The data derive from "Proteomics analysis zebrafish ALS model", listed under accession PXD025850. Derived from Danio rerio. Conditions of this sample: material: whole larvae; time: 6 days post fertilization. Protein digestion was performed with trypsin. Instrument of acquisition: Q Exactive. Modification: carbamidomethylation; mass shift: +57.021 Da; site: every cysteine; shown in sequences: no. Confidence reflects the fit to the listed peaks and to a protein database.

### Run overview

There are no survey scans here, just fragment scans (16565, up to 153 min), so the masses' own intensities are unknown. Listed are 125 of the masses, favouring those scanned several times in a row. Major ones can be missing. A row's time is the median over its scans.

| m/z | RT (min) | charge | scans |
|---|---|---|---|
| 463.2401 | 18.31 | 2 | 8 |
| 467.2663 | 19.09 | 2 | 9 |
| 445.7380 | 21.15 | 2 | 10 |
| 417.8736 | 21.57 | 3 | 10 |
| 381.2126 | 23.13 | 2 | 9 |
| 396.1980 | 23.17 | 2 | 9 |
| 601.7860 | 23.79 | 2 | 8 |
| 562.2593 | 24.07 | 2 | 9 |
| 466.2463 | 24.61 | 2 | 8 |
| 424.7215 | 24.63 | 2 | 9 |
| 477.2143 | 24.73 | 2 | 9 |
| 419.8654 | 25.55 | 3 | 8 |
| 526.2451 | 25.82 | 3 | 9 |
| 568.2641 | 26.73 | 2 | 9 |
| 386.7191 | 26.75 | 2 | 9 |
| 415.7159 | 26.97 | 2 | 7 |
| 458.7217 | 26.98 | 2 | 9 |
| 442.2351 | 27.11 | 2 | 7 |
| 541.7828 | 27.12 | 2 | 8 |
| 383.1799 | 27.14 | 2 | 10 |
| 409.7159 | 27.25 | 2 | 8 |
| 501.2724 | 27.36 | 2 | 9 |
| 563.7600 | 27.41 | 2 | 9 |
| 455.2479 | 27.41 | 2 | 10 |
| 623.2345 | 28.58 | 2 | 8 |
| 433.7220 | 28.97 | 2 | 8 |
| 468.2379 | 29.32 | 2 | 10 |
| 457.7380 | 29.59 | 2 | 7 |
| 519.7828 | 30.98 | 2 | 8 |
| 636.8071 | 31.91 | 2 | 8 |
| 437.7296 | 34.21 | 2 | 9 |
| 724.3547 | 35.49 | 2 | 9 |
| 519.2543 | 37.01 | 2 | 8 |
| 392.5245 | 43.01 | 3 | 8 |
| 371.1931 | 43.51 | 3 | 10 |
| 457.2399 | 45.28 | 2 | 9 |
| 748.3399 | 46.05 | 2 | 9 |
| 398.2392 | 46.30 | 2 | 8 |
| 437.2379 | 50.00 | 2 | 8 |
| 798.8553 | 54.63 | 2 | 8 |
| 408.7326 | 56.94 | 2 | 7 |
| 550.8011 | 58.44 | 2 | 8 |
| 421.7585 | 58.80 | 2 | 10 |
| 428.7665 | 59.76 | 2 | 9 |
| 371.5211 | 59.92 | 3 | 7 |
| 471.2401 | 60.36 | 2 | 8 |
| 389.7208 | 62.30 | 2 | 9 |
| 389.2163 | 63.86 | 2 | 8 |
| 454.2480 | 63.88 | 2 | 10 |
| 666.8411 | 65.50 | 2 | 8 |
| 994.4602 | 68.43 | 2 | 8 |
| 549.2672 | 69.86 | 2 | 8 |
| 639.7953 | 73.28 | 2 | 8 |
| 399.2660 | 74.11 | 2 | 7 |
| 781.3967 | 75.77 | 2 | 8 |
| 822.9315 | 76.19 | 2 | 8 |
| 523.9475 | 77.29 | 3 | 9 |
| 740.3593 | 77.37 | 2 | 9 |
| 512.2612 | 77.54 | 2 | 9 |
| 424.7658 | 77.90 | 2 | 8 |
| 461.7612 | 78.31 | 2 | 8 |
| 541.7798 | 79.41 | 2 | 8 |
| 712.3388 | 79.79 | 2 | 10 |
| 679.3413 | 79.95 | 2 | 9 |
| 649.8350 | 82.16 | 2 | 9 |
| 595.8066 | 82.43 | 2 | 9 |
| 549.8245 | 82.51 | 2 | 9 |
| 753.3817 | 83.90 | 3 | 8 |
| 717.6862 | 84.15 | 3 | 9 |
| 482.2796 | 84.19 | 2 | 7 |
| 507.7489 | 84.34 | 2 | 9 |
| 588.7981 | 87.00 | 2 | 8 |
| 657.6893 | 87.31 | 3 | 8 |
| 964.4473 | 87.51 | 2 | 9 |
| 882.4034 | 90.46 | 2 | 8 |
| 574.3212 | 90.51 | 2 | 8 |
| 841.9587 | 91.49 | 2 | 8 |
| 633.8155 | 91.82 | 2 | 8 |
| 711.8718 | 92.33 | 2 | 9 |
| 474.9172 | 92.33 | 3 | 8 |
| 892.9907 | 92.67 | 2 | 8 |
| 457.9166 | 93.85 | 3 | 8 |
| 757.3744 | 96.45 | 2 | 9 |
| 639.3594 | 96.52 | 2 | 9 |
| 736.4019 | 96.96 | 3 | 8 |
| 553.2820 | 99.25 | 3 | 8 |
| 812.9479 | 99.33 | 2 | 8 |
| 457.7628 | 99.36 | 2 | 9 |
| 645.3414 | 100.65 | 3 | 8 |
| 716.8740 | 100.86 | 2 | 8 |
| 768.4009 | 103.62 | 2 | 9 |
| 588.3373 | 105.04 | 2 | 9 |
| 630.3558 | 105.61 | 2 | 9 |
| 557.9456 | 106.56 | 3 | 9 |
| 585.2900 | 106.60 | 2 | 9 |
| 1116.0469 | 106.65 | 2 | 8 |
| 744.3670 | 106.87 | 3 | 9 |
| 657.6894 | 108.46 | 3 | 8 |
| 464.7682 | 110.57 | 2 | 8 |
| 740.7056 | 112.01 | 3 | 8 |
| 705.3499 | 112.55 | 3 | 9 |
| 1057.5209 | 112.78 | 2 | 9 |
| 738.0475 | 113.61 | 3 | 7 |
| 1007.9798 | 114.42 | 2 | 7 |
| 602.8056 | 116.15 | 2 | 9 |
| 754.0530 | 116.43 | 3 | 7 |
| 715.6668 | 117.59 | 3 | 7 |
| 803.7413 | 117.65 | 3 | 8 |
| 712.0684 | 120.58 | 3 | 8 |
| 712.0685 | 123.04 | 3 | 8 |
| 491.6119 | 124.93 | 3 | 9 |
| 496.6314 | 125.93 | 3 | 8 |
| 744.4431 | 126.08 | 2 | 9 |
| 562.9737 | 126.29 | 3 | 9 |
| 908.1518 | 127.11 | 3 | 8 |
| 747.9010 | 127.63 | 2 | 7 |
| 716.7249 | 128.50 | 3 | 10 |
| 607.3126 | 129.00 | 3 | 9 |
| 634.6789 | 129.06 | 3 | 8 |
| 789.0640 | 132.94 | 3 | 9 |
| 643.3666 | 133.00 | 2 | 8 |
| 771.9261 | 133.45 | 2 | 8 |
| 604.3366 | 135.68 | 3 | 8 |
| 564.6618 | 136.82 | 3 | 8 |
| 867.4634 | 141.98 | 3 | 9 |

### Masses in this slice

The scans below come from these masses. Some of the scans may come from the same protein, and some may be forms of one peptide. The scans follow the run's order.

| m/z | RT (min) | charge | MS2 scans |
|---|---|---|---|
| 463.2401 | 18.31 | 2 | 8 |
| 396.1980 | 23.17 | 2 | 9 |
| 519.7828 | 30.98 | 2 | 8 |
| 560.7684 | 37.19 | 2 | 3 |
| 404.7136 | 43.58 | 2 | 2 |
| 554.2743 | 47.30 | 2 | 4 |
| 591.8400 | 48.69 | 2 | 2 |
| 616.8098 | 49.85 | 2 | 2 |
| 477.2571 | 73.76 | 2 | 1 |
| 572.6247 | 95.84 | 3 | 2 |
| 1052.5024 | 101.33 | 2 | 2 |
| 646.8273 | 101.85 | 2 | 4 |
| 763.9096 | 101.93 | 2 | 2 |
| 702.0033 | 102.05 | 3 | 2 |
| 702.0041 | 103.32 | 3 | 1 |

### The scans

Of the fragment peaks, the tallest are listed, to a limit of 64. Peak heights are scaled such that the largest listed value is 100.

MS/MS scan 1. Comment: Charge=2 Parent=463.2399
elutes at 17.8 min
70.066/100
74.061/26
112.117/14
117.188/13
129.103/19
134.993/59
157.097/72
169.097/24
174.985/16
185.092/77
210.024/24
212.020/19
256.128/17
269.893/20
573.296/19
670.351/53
Best hit: SPAPPQSNK
Chance of being right: 90%
Ions assigned: imm P (70.066), y1-H2O (129.103), a2 (157.097), PA internal (169.097), b2 (185.092), b3 (256.128), y5 (573.296), y6 (670.351)

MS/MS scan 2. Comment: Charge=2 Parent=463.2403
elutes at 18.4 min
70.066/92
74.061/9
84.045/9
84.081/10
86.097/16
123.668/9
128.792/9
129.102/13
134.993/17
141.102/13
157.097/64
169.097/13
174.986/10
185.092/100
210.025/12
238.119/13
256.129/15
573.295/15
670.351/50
Same precursor as scan 1. Recurring here: that scan's b2, b3, y5 and y6.
Best hit: SPAPPQSNK
Chance of being right: 90%
Ions assigned: imm P (70.066), imm Q-NH3 (84.045), imm K-NH3 (84.081), y1-H2O (129.102), PA-CO internal (141.102), a2 (157.097), PA internal (169.097), b2 (185.092), b3-H2O (238.119), b3 (256.129), y5 (573.295), y6 (670.351)

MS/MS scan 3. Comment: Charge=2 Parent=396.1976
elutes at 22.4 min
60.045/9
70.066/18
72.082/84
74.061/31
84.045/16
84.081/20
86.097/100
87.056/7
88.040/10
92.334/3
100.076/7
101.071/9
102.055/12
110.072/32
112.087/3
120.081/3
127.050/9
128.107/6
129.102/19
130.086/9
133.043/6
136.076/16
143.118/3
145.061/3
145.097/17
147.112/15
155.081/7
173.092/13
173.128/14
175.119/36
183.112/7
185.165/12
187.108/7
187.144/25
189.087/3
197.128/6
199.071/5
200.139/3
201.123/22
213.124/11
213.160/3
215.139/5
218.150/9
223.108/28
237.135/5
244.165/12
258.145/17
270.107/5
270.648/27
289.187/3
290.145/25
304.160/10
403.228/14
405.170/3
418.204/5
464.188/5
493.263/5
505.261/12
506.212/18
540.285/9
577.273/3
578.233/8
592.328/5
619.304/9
Best hit: ATITDDR
Chance of being right: 80%
Also possible: anything else, 20%
Ions assigned: imm T (74.061), imm L/I (86.097), imm D (88.040), imm R-NH3 (112.087), a2 (145.097), b2-H2O (155.081), b2 (173.092), y1 (175.119), y2 (290.145), y3 (405.170), y5 (619.304)

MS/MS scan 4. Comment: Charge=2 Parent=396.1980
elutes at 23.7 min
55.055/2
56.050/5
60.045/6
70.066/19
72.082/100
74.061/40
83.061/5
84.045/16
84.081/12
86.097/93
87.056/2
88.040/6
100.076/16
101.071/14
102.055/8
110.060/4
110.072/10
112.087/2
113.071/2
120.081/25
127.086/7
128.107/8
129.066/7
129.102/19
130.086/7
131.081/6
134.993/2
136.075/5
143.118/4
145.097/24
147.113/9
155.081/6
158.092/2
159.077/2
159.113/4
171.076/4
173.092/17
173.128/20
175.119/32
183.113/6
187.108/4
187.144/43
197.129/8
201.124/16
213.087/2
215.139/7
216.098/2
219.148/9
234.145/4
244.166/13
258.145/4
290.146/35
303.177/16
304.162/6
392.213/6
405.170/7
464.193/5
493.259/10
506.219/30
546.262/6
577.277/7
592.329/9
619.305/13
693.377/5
Best hit: ATITDDR
Chance of being right: 85%
Also possible: anything else, 15%
Ions assigned: imm T (74.061), imm L/I (86.097), imm D (88.040), imm R-NH3 (112.087), a2 (145.097), b2-H2O (155.081), y1-NH3 (158.092), b2 (173.092), y1 (175.119), y2 (290.146), y3 (405.170), y4 (506.219), y5 (619.305)
Probably co-isolated: VTVTTGSK [z=2] - y1 (147.113), b2 (201.124), y2 (234.145), y4 (392.213), y5 (493.259), y6 (592.329), y7 (693.377)

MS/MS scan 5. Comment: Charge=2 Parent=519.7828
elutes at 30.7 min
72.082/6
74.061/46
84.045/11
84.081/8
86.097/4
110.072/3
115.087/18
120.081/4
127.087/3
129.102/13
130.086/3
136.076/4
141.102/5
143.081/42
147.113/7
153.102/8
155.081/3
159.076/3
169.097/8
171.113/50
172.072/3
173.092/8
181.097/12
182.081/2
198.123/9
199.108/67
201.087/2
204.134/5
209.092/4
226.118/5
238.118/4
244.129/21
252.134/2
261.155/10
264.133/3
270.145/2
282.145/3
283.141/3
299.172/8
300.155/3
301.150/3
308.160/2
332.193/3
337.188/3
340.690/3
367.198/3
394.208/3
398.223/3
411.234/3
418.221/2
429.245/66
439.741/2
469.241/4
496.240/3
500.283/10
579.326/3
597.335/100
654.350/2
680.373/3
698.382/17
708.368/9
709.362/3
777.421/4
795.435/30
Best hit: AATPTPAPAGGK
Chance of being right: 99%
Ions assigned: imm T (74.061), imm K-NH3 (84.081), a2 (115.087), y1-H2O (129.102), y1-NH3 (130.086), PA-CO internal (141.102), b2 (143.081), y1 (147.113), AT-H2O internal (155.081), PA internal (169.097), TP-CO internal (171.113), AT internal (173.092), TP-H2O internal (181.097), TP internal (199.108), y2 (204.134), b3-H2O (226.118), b3 (244.129), ATP-H2O internal (252.134), y3 (261.155), ATP internal (270.145), TPT-H2O internal (282.145), PAGG internal (283.141), y7++ (299.172), TPT internal (300.155), y4 (332.193), PAPA internal (337.188), y8-H2O++ (340.690), PTPA internal (367.198), PAPAG internal (394.208), y9++ (398.223), y5 (429.245), y10-H2O++ (439.741), y6 (500.283), y7 (597.335), y8-H2O (680.373), y8 (698.382), y9-H2O (777.421), y9 (795.435)

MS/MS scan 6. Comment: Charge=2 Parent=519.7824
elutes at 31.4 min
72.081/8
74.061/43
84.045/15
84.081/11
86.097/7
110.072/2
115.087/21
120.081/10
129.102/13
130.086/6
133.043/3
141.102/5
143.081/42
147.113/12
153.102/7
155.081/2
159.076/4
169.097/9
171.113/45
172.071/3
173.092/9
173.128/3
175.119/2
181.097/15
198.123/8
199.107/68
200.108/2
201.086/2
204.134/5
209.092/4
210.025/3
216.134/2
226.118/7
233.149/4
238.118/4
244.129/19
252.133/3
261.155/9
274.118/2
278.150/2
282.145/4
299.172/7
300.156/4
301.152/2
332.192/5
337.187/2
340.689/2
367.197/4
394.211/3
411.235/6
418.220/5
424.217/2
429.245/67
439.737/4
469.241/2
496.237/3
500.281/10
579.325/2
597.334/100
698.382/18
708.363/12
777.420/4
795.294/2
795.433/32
The same precursor as scan 5. The peaks in common include scan 5's y3, y4, y5, y6, y7, y7++, y8 and y9.
Best hit: AATPTPAPAGGK
Chance of being right: 99%
Ions assigned: imm T (74.061), imm K-NH3 (84.081), a2 (115.087), y1-H2O (129.102), y1-NH3 (130.086), PA-CO internal (141.102), b2 (143.081), y1 (147.113), AT-H2O internal (155.081), PA internal (169.097), TP-CO internal (171.113), AT internal (173.092), TP-H2O internal (181.097), TP internal (199.107), y2 (204.134), a3 (216.134), b3-H2O (226.118), b3 (244.129), y3 (261.155), TPT-H2O internal (282.145), y7++ (299.172), TPT internal (300.156), y4 (332.192), PAPA internal (337.187), y8-H2O++ (340.689), PTPA internal (367.197), b5-H2O (424.217), y5 (429.245), y10-H2O++ (439.737), y6 (500.281), y7 (597.334), y8 (698.382), y9-H2O (777.420), y9 (795.433)

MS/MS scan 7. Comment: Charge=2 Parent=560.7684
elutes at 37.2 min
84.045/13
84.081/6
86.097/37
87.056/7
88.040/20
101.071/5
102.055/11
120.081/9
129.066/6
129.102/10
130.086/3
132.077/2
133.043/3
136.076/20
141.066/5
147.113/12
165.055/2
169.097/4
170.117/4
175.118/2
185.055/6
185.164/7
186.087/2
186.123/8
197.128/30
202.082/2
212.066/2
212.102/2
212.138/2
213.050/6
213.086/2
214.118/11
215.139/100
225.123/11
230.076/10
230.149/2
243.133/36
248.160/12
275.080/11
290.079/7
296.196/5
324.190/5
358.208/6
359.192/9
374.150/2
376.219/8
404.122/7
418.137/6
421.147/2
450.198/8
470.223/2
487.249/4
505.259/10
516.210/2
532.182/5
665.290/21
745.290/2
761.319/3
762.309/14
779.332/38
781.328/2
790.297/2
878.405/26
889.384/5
Best hit: ELVNCEQTK
Chance of being right: 99%
Ions assigned: imm E-H2O (84.045), imm K-NH3 (84.081), imm L/I (86.097), imm N (87.056), imm Q (101.071), a1 (102.055), y1-H2O (129.102), y1-NH3 (130.086), imm C(cam) (133.043), y1 (147.113), VN-CO internal (186.123), VN internal (214.118), a2 (215.139), b2-H2O (225.123), y2-H2O (230.149), b2 (243.133), y2 (248.160), NC internal (275.080), CE internal (290.079), b3-H2O (324.190), y3-H2O (358.208), y3-NH3 (359.192), VNC internal (374.150), y3 (376.219), NCE internal (404.122), CEQ internal (418.137), y4-H2O (487.249), y4 (505.259), NCEQ internal (532.182), y5 (665.290), y6-H2O (761.319), y6-NH3 (762.309), y6 (779.332), y7 (878.405)

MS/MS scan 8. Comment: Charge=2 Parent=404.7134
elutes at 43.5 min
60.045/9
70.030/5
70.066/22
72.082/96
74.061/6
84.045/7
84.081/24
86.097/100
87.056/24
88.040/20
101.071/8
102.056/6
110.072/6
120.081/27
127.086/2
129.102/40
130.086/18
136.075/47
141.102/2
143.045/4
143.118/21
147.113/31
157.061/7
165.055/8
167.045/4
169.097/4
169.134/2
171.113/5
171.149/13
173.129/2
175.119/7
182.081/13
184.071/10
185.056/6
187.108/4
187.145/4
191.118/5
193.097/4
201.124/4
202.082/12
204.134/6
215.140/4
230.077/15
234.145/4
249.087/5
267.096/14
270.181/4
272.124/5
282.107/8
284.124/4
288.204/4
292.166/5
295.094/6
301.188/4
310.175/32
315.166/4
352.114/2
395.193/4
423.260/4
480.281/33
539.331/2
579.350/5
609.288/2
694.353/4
Best hit: NDVGLYK
Chance of being right: 99%
Ions assigned: imm V (72.082), imm K-NH3 (84.081), imm L/I (86.097), a1 (87.056), imm D (88.040), y1-H2O (129.102), y1-NH3 (130.086), imm Y (136.075), GL-CO internal (143.118), y1 (147.113), GL internal (171.113), a2 (202.082), b2 (230.077), VGL internal (270.181), DVG internal (272.124), y2-H2O (292.166), y2 (310.175), y3 (423.260), y4 (480.281), y5 (579.350)

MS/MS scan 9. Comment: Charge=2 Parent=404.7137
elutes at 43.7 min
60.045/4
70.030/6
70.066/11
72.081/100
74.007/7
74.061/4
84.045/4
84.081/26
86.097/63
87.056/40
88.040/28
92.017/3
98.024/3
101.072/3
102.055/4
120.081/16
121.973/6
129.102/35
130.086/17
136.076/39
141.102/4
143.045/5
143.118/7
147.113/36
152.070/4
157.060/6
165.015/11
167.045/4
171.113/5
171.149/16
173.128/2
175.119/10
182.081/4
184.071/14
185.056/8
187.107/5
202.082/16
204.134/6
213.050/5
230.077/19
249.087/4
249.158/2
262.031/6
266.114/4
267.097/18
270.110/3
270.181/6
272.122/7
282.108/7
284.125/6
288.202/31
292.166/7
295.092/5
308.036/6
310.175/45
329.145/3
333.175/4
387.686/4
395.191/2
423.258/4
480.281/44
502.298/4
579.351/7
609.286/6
The same precursor as scan 8 and at about the same time. Shared peaks include that scan's b2, y1, y2, y3, y4 and y5.
Best hit: NDVGLYK
Chance of being right: 99%
Ions assigned: imm V (72.081), imm K-NH3 (84.081), imm L/I (86.097), a1 (87.056), imm D (88.040), y1-H2O (129.102), y1-NH3 (130.086), imm Y (136.076), GL-CO internal (143.118), y1 (147.113), GL internal (171.113), a2 (202.082), b2-NH3 (213.050), b2 (230.077), VGL internal (270.181), DVG internal (272.122), y2-H2O (292.166), y2 (310.175), b3 (329.145), y3 (423.258), y4 (480.281), y5 (579.351)

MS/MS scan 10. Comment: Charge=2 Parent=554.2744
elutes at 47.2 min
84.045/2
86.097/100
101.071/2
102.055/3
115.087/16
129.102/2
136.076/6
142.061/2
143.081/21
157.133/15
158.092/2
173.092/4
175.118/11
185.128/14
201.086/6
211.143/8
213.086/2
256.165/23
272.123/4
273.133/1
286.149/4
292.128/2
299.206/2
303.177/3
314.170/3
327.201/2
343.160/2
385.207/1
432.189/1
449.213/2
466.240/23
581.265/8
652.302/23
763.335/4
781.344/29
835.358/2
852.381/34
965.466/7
Best hit: AALAEADYQR
Chance of being right: 99%
Ions assigned: imm E-H2O (84.045), imm L/I (86.097), imm Q (101.071), imm E (102.055), a2 (115.087), imm Y (136.076), b2 (143.081), AL-CO internal (157.133), y1-NH3 (158.092), AE-CO internal (173.092), y1 (175.118), AL internal (185.128), AE internal (201.086), b3 (256.165), AEA internal (272.123), y2-NH3 (286.149), YQ internal (292.128), a4 (299.206), y2 (303.177), LAE internal (314.170), b4 (327.201), ALAE internal (385.207), y3-NH3 (449.213), y3 (466.240), y4 (581.265), y5 (652.302), y6-H2O (763.335), y6 (781.344), y7-NH3 (835.358), y7 (852.381), y8 (965.466)

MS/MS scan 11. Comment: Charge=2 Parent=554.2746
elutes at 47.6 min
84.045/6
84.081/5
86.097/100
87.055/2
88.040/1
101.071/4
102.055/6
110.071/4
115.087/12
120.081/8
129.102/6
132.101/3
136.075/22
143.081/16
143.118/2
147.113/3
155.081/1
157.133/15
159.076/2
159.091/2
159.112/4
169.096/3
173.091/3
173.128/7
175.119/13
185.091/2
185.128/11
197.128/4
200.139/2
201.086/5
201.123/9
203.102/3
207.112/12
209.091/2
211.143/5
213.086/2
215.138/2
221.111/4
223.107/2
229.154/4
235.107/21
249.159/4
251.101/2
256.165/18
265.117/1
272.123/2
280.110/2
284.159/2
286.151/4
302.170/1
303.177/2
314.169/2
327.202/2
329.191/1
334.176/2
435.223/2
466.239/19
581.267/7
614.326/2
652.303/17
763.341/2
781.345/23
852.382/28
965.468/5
Same precursor as scan 10 and at about the same time. Shared peaks include scan 10's y1, y2, y3, y4, y5, y6, y7 and y8.
Best hit: AALAEADYQR
Chance of being right: 99%
Ions assigned: imm E-H2O (84.045), imm L/I (86.097), imm D (88.040), imm Q (101.071), imm E (102.055), a2 (115.087), imm Y (136.075), b2 (143.081), AL-CO internal (157.133), AE-CO internal (173.091), y1 (175.119), AL internal (185.128), AE internal (201.086), b3 (256.165), AEA internal (272.123), y2-NH3 (286.151), y2 (303.177), LAE internal (314.169), b4 (327.202), y3 (466.239), y4 (581.267), y5 (652.303), y6-H2O (763.341), y6 (781.345), y7 (852.382), y8 (965.468)

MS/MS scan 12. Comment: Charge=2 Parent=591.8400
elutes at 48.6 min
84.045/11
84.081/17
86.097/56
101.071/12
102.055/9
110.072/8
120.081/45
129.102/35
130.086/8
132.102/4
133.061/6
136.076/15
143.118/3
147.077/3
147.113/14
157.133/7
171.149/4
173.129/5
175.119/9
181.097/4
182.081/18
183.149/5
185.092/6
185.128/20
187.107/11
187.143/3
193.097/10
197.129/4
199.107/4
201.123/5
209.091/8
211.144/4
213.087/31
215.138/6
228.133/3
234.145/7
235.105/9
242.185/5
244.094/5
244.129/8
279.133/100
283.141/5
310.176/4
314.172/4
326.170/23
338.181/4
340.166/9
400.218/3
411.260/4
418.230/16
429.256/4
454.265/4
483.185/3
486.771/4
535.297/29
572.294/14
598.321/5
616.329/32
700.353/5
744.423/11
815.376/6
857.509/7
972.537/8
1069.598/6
Best hit: IPDIKPTPSSK
Chance of being right: 99%
Ions assigned: imm K-NH3 (84.081), imm L/I (86.097), y1-H2O (129.102), y1-NH3 (130.086), y1 (147.113), a2 (183.149), b2 (211.144), y2 (234.145), b3 (326.170), y4-H2O (400.218), y4 (418.230), y8++ (429.256), PDIK internal (454.265), y9++ (486.771), y10++ (535.297), y6-H2O (598.321), y6 (616.329), y7 (744.423), y8 (857.509), y9 (972.537), y10 (1069.598)

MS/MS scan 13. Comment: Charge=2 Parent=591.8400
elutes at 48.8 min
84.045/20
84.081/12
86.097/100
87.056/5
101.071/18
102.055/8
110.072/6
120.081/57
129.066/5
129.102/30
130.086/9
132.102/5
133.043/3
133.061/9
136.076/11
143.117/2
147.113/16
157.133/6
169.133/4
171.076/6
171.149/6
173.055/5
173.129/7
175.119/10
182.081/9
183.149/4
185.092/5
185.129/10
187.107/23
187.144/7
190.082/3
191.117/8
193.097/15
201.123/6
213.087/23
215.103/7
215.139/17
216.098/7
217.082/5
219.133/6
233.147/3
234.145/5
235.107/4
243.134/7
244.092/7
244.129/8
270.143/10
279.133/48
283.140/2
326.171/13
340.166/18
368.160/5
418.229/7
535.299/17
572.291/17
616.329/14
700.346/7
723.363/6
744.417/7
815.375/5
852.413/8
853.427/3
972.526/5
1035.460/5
The same precursor as scan 12 and at about the same time. The peaks in common include that scan's b3, y1, y2, y4, y6, y7, y9 and y10++.
Best hit: IPDIKPTPSSK
Chance of being right: 99%
Ions assigned: imm K-NH3 (84.081), imm L/I (86.097), y1-H2O (129.102), y1-NH3 (130.086), y1 (147.113), a2 (183.149), y2 (234.145), b3 (326.171), y4 (418.229), y10++ (535.299), y6 (616.329), y7 (744.417), y9 (972.526)

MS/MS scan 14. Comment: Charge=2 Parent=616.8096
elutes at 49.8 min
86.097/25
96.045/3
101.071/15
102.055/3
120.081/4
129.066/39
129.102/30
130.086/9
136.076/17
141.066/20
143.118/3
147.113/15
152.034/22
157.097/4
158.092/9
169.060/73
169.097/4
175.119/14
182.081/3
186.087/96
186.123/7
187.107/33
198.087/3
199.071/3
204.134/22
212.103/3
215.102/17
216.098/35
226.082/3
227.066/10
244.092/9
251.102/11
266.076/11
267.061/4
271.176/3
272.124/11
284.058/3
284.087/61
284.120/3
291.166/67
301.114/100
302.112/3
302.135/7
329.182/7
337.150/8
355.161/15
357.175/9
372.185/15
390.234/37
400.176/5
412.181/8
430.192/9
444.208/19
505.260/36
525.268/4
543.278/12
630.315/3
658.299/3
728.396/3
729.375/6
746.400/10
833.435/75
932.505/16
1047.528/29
Best hit: GQDVSQIDVSGK
Chance of being right: 99%
Ions assigned: imm L/I (86.097), imm Q (101.071), y1-H2O (129.102), y1-NH3 (130.086), y1 (147.113), a2 (158.092), b2-NH3 (169.060), b2 (186.087), y2-H2O (186.123), y2-NH3 (187.107), SQ-H2O internal (198.087), y2 (204.134), DV internal (215.102), SQ internal (216.098), QD internal (244.092), b3-NH3 (284.087), y3 (291.166), b3 (301.114), DVS internal (302.135), SQI internal (329.182), QID internal (357.175), y4 (390.234), QDVS internal (430.192), SQID internal (444.208), y5 (505.260), y7-H2O (728.396), y7-NH3 (729.375), y7 (746.400), y8 (833.435), y9 (932.505), y10 (1047.528)

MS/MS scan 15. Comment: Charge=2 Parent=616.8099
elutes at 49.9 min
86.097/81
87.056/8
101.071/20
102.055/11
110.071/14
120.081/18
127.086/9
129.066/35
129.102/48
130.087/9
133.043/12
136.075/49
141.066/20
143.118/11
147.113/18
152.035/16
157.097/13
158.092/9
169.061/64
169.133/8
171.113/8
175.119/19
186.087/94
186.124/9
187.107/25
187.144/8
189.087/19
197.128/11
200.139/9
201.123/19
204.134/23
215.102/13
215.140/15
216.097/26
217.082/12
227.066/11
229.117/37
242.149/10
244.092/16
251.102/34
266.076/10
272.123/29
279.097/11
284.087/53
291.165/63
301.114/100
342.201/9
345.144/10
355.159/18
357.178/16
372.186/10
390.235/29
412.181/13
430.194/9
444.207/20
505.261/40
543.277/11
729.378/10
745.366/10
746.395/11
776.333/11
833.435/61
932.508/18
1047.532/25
Same precursor as scan 14 and at about the same time. Shared peaks include that scan's y1, y2, y3, y4, y5, y8, y9 and y10.
Best hit: GQDVSQIDVSGK
Chance of being right: 99%
Ions assigned: imm L/I (86.097), imm Q (101.071), y1-H2O (129.102), y1-NH3 (130.087), y1 (147.113), a2 (158.092), b2-NH3 (169.061), b2 (186.087), y2-H2O (186.124), y2-NH3 (187.107), ID-CO internal (201.123), y2 (204.134), DV internal (215.102), SQ internal (216.097), ID internal (229.117), QI internal (242.149), QD internal (244.092), b3-NH3 (284.087), y3 (291.165), b3 (301.114), QID internal (357.178), y4 (390.235), QDVS internal (430.194), SQID internal (444.207), y5 (505.261), y7-NH3 (729.378), y8 (833.435), y9 (932.508), y10 (1047.532)

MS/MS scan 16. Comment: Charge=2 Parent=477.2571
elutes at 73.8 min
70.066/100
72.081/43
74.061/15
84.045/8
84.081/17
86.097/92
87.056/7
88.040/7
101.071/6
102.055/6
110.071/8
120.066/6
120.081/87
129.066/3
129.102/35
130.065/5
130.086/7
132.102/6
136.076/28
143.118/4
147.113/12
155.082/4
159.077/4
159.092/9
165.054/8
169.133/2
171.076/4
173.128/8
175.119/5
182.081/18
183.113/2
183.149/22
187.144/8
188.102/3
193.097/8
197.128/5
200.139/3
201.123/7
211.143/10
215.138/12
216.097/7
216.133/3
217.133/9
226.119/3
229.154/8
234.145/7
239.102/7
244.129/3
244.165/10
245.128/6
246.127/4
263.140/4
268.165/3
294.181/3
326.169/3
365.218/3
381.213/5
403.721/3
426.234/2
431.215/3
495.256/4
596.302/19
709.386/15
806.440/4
Best hit: FPLTNFSK
Chance of being right: 99%
Ions assigned: imm P (70.066), imm T (74.061), imm K-NH3 (84.081), imm L/I (86.097), imm N (87.056), imm F (120.081), y1-H2O (129.102), y1-NH3 (130.086), y1 (147.113), PL-CO internal (183.149), LT-CO internal (187.144), TN-CO internal (188.102), LT-H2O internal (197.128), PL internal (211.143), LT internal (215.138), TN internal (216.097), y2-H2O (216.133), a2 (217.133), y2 (234.145), b2 (245.128), y3 (381.213), y7++ (403.721), PLTN internal (426.234), y4 (495.256), y5 (596.302), y6 (709.386), y7 (806.440)

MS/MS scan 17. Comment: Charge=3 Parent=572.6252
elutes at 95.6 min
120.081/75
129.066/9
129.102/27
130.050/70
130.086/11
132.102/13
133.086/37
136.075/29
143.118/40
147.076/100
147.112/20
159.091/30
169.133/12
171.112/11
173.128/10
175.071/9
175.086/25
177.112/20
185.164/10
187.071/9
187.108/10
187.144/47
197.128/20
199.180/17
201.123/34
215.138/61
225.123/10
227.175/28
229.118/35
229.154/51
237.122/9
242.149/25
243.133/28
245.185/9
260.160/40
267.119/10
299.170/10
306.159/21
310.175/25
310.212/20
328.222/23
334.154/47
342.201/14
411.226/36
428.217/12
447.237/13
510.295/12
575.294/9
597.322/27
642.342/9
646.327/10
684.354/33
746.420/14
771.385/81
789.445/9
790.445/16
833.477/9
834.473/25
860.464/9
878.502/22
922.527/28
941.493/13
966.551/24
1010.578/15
Best hit: FWLQAEGISSSVTYK
Chance of being right: 99%
Ions assigned: imm F (120.081), y1-H2O (129.102), y1-NH3 (130.086), imm Y (136.075), y2-NH3++ (147.076), y1 (147.112), imm W (159.091), a2 (306.159), y2 (310.175), b2 (334.154), y3 (411.226), b3 (447.237), y4 (510.295), b4 (575.294), y5 (597.322), b5 (646.327), y6 (684.354), y7 (771.385), y9 (941.493)

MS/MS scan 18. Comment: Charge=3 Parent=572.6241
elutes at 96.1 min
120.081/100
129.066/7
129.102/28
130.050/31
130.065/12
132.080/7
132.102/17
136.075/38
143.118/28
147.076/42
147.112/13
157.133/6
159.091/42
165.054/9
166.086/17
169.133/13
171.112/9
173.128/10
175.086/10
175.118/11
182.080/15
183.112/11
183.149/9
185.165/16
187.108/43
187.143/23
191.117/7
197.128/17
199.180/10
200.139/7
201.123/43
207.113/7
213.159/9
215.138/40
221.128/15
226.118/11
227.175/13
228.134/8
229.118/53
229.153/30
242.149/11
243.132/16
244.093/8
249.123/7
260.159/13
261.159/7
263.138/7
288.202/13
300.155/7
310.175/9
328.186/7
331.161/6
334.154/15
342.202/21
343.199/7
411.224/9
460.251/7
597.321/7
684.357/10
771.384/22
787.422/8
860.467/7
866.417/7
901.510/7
Same precursor as scan 17 and at about the same time. Shared peaks include scan 17's b2, y1, y2, y3, y5, y6 and y7.
Best hit: FWLQAEGISSSVTYK
Chance of being right: 99%
Ions assigned: imm F (120.081), y1-H2O (129.102), imm Y (136.075), y2-NH3++ (147.076), y1 (147.112), imm W (159.091), EGI internal (300.155), y2 (310.175), b2 (334.154), y3 (411.224), y5 (597.321), y6 (684.357), y7 (771.384)

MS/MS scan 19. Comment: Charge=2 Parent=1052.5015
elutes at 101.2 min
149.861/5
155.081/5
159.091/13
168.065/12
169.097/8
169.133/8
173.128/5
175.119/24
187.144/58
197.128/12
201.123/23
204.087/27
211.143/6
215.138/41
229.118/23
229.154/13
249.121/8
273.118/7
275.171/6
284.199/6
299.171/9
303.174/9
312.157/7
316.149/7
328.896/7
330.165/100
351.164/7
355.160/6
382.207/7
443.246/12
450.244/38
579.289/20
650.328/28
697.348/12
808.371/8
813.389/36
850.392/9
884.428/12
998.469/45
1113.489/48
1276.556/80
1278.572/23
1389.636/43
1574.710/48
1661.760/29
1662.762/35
Best hit: TLDLSGQLYDNAYAEFQR
Chance of being right: 99%
Ions assigned: LS-CO internal (173.128), y1 (175.119), a2 (187.144), b2-H2O (197.128), LS internal (201.123), b2 (215.138), LD internal (229.118), SGQ internal (273.118), GQL internal (299.171), y2 (303.174), b3-H2O (312.157), DLS internal (316.149), b3 (330.165), b4 (443.246), y3 (450.244), y4 (579.289), y5 (650.328), b7-H2O (697.348), y6 (813.389), y7 (884.428), y8 (998.469), y9 (1113.489), y10 (1276.556), y11 (1389.636), y13 (1574.710), y14 (1661.760), y14 13C (1662.762)

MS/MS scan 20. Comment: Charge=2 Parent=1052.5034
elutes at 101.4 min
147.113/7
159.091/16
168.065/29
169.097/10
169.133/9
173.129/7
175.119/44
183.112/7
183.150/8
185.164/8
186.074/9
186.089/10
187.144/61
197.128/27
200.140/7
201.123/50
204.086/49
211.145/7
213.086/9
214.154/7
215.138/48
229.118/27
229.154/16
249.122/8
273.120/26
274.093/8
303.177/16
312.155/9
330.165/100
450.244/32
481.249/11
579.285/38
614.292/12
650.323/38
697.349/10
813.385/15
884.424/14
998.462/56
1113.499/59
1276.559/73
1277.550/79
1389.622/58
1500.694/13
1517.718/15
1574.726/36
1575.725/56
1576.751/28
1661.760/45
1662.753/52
Same precursor as scan 19 and at about the same time. Shared peaks include scan 19's y6, y7, y8, y9, y10, y11, y13 and y14.
Best hit: TLDLSGQLYDNAYAEFQR
Chance of being right: 99%
Ions assigned: LS-CO internal (173.129), y1 (175.119), LS-H2O internal (183.112), a2 (187.144), b2-H2O (197.128), LS internal (201.123), b2 (215.138), LD internal (229.118), SGQ internal (273.120), y2 (303.177), b3-H2O (312.155), b3 (330.165), y3 (450.244), y4 (579.285), y5 (650.323), b7-H2O (697.349), y6 (813.385), y7 (884.424), y8 (998.462), y9 (1113.499), y10 (1276.559), y11 (1389.622), y13 (1574.726), y13 13C (1575.725), y14 (1661.760), y14 13C (1662.753)

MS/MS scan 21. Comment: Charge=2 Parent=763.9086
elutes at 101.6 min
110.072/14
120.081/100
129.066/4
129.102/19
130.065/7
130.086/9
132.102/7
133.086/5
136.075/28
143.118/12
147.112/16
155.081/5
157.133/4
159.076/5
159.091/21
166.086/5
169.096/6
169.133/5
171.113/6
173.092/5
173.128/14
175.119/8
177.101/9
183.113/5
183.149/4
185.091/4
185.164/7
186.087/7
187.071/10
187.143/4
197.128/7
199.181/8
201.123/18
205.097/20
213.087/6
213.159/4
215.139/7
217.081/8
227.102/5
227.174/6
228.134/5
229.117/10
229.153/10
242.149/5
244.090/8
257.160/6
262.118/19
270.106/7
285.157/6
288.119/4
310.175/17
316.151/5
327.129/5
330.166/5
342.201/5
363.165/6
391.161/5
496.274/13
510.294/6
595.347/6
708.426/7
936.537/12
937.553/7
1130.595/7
Best hit: FGGETVDIIVSVYK
Chance of being right: 99%
Ions assigned: imm F (120.081), y1-H2O (129.102), y1-NH3 (130.086), imm Y (136.075), y1 (147.112), GE-CO internal (159.076), TV-CO internal (173.128), a2 (177.101), TV-H2O internal (183.113), IV-CO internal (185.164), GE internal (187.071), II-CO internal (199.181), TV internal (201.123), b2 (205.097), IV internal (213.159), II internal (227.174), DI internal (229.117), GGE internal (244.090), b3 (262.118), GET-H2O internal (270.106), GET internal (288.119), y2 (310.175), TVD internal (316.151), ETV internal (330.166), DII internal (342.201), a4 (363.165), b4 (391.161), y4 (496.274), y5 (595.347), y6 (708.426), y8 (936.537)

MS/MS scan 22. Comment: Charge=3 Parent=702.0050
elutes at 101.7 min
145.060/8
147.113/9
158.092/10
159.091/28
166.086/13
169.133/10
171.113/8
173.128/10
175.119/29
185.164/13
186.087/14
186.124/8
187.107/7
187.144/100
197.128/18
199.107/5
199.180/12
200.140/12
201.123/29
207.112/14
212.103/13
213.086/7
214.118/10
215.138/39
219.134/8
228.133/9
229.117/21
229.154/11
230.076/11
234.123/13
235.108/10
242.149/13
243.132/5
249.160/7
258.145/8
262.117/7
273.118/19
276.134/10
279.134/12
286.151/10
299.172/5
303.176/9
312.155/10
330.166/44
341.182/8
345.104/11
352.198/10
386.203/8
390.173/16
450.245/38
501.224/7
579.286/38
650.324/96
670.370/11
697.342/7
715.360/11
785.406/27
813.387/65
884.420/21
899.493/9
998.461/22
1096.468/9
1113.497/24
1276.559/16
The same neutral mass as scan 20, in a different charge state and at about the same time. Recurring here: scan 20's y3, y4, y5, y6, y7, y8, y9 and y10.
Best hit: TLDLSGQLYDNAYAEFQR
Chance of being right: 99%
Ions assigned: SG internal (145.060), y1-NH3 (158.092), LS-CO internal (173.128), y1 (175.119), GQ internal (186.087), a2 (187.144), b2-H2O (197.128), LS internal (201.123), AY-CO internal (207.112), b2 (215.138), LD internal (229.117), DN internal (230.076), AY internal (235.108), QL internal (242.149), LSG internal (258.145), SGQ internal (273.118), FQ internal (276.134), y2-NH3 (286.151), GQL internal (299.172), y2 (303.176), b3-H2O (312.155), b3 (330.166), LSGQ internal (386.203), y3 (450.245), y4 (579.286), y5 (650.324), b7-H2O (697.342), b7 (715.360), y6 (813.387), y7 (884.420), y8 (998.461), y9-NH3 (1096.468), y9 (1113.497), y10 (1276.559)

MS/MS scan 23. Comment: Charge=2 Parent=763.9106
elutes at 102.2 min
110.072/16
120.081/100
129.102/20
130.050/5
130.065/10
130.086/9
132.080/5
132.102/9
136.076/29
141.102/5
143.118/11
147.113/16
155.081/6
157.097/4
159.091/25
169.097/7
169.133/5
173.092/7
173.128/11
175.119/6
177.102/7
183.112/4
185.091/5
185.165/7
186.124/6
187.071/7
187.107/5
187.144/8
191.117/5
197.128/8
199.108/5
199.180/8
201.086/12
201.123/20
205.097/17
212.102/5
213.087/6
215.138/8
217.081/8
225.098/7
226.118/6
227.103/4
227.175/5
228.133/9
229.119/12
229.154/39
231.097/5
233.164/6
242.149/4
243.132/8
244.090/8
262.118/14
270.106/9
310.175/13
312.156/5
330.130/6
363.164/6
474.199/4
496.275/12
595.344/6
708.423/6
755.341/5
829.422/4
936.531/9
The same precursor as scan 21. Shared peaks include that scan's b2, b3, y1, y2, y4, y5, y6 and y8.
Best hit: FGGETVDIIVSVYK
Chance of being right: 99%
Ions assigned: imm F (120.081), y1-H2O (129.102), y1-NH3 (130.086), imm Y (136.076), y1 (147.113), a2 (177.102), b2 (205.097), b3 (262.118), y2 (310.175), b5-H2O (474.199), y4 (496.275), y5 (595.344), y6 (708.423), y8 (936.531)

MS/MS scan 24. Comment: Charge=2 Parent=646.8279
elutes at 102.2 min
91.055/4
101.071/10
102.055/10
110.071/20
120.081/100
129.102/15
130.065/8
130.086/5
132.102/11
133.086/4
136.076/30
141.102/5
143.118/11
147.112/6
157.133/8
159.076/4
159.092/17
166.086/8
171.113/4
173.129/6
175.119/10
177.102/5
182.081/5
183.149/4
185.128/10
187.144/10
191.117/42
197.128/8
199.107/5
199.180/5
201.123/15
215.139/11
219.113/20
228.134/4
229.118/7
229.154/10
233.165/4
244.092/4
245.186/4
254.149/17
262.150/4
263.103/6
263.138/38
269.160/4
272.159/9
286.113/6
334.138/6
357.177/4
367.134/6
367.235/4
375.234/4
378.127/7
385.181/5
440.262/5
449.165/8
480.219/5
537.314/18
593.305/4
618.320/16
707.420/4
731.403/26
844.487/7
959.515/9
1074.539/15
Best hit: AFDDIINELSR
Chance of being right: 99%
Ions assigned: imm E (102.055), imm F (120.081), y1 (175.119), a2 (191.117), b2 (219.113), y2 (262.150), b3 (334.138), INE internal (357.177), y3 (375.234), FDD internal (378.127), b4 (449.165), y5 (618.320), y6 (731.403), y7 (844.487), y8 (959.515), y9 (1074.539)
Probably co-isolated: DNHLLGTFDLTGIPPAPR [z=3] - b3 (367.134), y4 (440.262), b4 (480.219), y5 (537.314), b5 (593.305), y7 (707.420)

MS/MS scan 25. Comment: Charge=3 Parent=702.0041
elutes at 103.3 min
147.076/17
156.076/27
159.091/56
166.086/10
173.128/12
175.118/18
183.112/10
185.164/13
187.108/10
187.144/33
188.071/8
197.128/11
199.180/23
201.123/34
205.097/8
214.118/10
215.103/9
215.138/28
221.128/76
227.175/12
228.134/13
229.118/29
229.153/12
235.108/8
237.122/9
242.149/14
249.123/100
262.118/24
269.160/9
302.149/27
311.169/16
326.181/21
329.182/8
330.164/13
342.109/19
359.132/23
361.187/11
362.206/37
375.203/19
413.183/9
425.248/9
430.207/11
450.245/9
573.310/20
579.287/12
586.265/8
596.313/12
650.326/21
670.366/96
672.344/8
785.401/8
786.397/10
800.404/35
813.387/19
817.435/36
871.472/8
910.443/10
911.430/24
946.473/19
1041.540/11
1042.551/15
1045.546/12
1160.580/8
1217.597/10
Same neutral mass as scan 20, in a different charge state, but 2 min later. The peaks in common include that scan's b2, b3, y1, y3, y4, y5 and y6.
Best hit: TLDLSGQLYDNAYAEFQR
Chance of being right: 90%
Ions assigned: y1 (175.118), a2 (187.144), b2-H2O (197.128), b2 (215.138), b3 (330.164), y3 (450.245), y4 (579.287), y5 (650.326), y6 (813.387)

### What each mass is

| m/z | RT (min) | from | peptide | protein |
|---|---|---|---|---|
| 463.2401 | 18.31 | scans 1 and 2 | SPAPPQSNK | myom2b |
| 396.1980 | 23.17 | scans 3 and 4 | ATITDDR | myom2b |
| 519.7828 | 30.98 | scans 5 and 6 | AATPTPAPAGGK | myom2b |
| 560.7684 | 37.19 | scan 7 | ELVNCEQTK | myom2b |
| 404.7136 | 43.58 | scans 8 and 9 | NDVGLYK | myom2b |
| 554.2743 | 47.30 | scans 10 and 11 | AALAEADYQR | myom2b |
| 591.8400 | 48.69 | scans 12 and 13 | IPDIKPTPSSK | myom2b |
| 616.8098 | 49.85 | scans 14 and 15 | GQDVSQIDVSGK | myom2b |
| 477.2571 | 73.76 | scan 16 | FPLTNFSK | myom2b |
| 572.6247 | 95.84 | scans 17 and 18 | FWLQAEGISSSVTYK | myom2b |
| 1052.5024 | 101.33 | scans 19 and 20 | TLDLSGQLYDNAYAEFQR | myom2b |
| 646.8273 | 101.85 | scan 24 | AFDDIINELSR | myom2b |
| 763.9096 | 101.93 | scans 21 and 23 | FGGETVDIIVSVYK | myom2b |
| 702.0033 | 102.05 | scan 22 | TLDLSGQLYDNAYAEFQR | myom2b |
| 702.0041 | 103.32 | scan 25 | TLDLSGQLYDNAYAEFQR | myom2b |

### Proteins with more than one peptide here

- Scans 1, 2, 4, 5, 6, 7, 8, 9, 10, 11, 12, 13, 14, 15, 16, 17, 18, 19, 20, 21, 22, 23, 24 and 25: 13 peptides of Myomesin-2 isoform X1 (myom2b, A0AC58H3X5). These scans cover residues 993-1007, 1014-1022, 1071-1080, 1145-1189, 1275-1292, 1384-1397, 1402-1412 and 1428-1448 of its 1465 residues. Scan 3 may belong here too.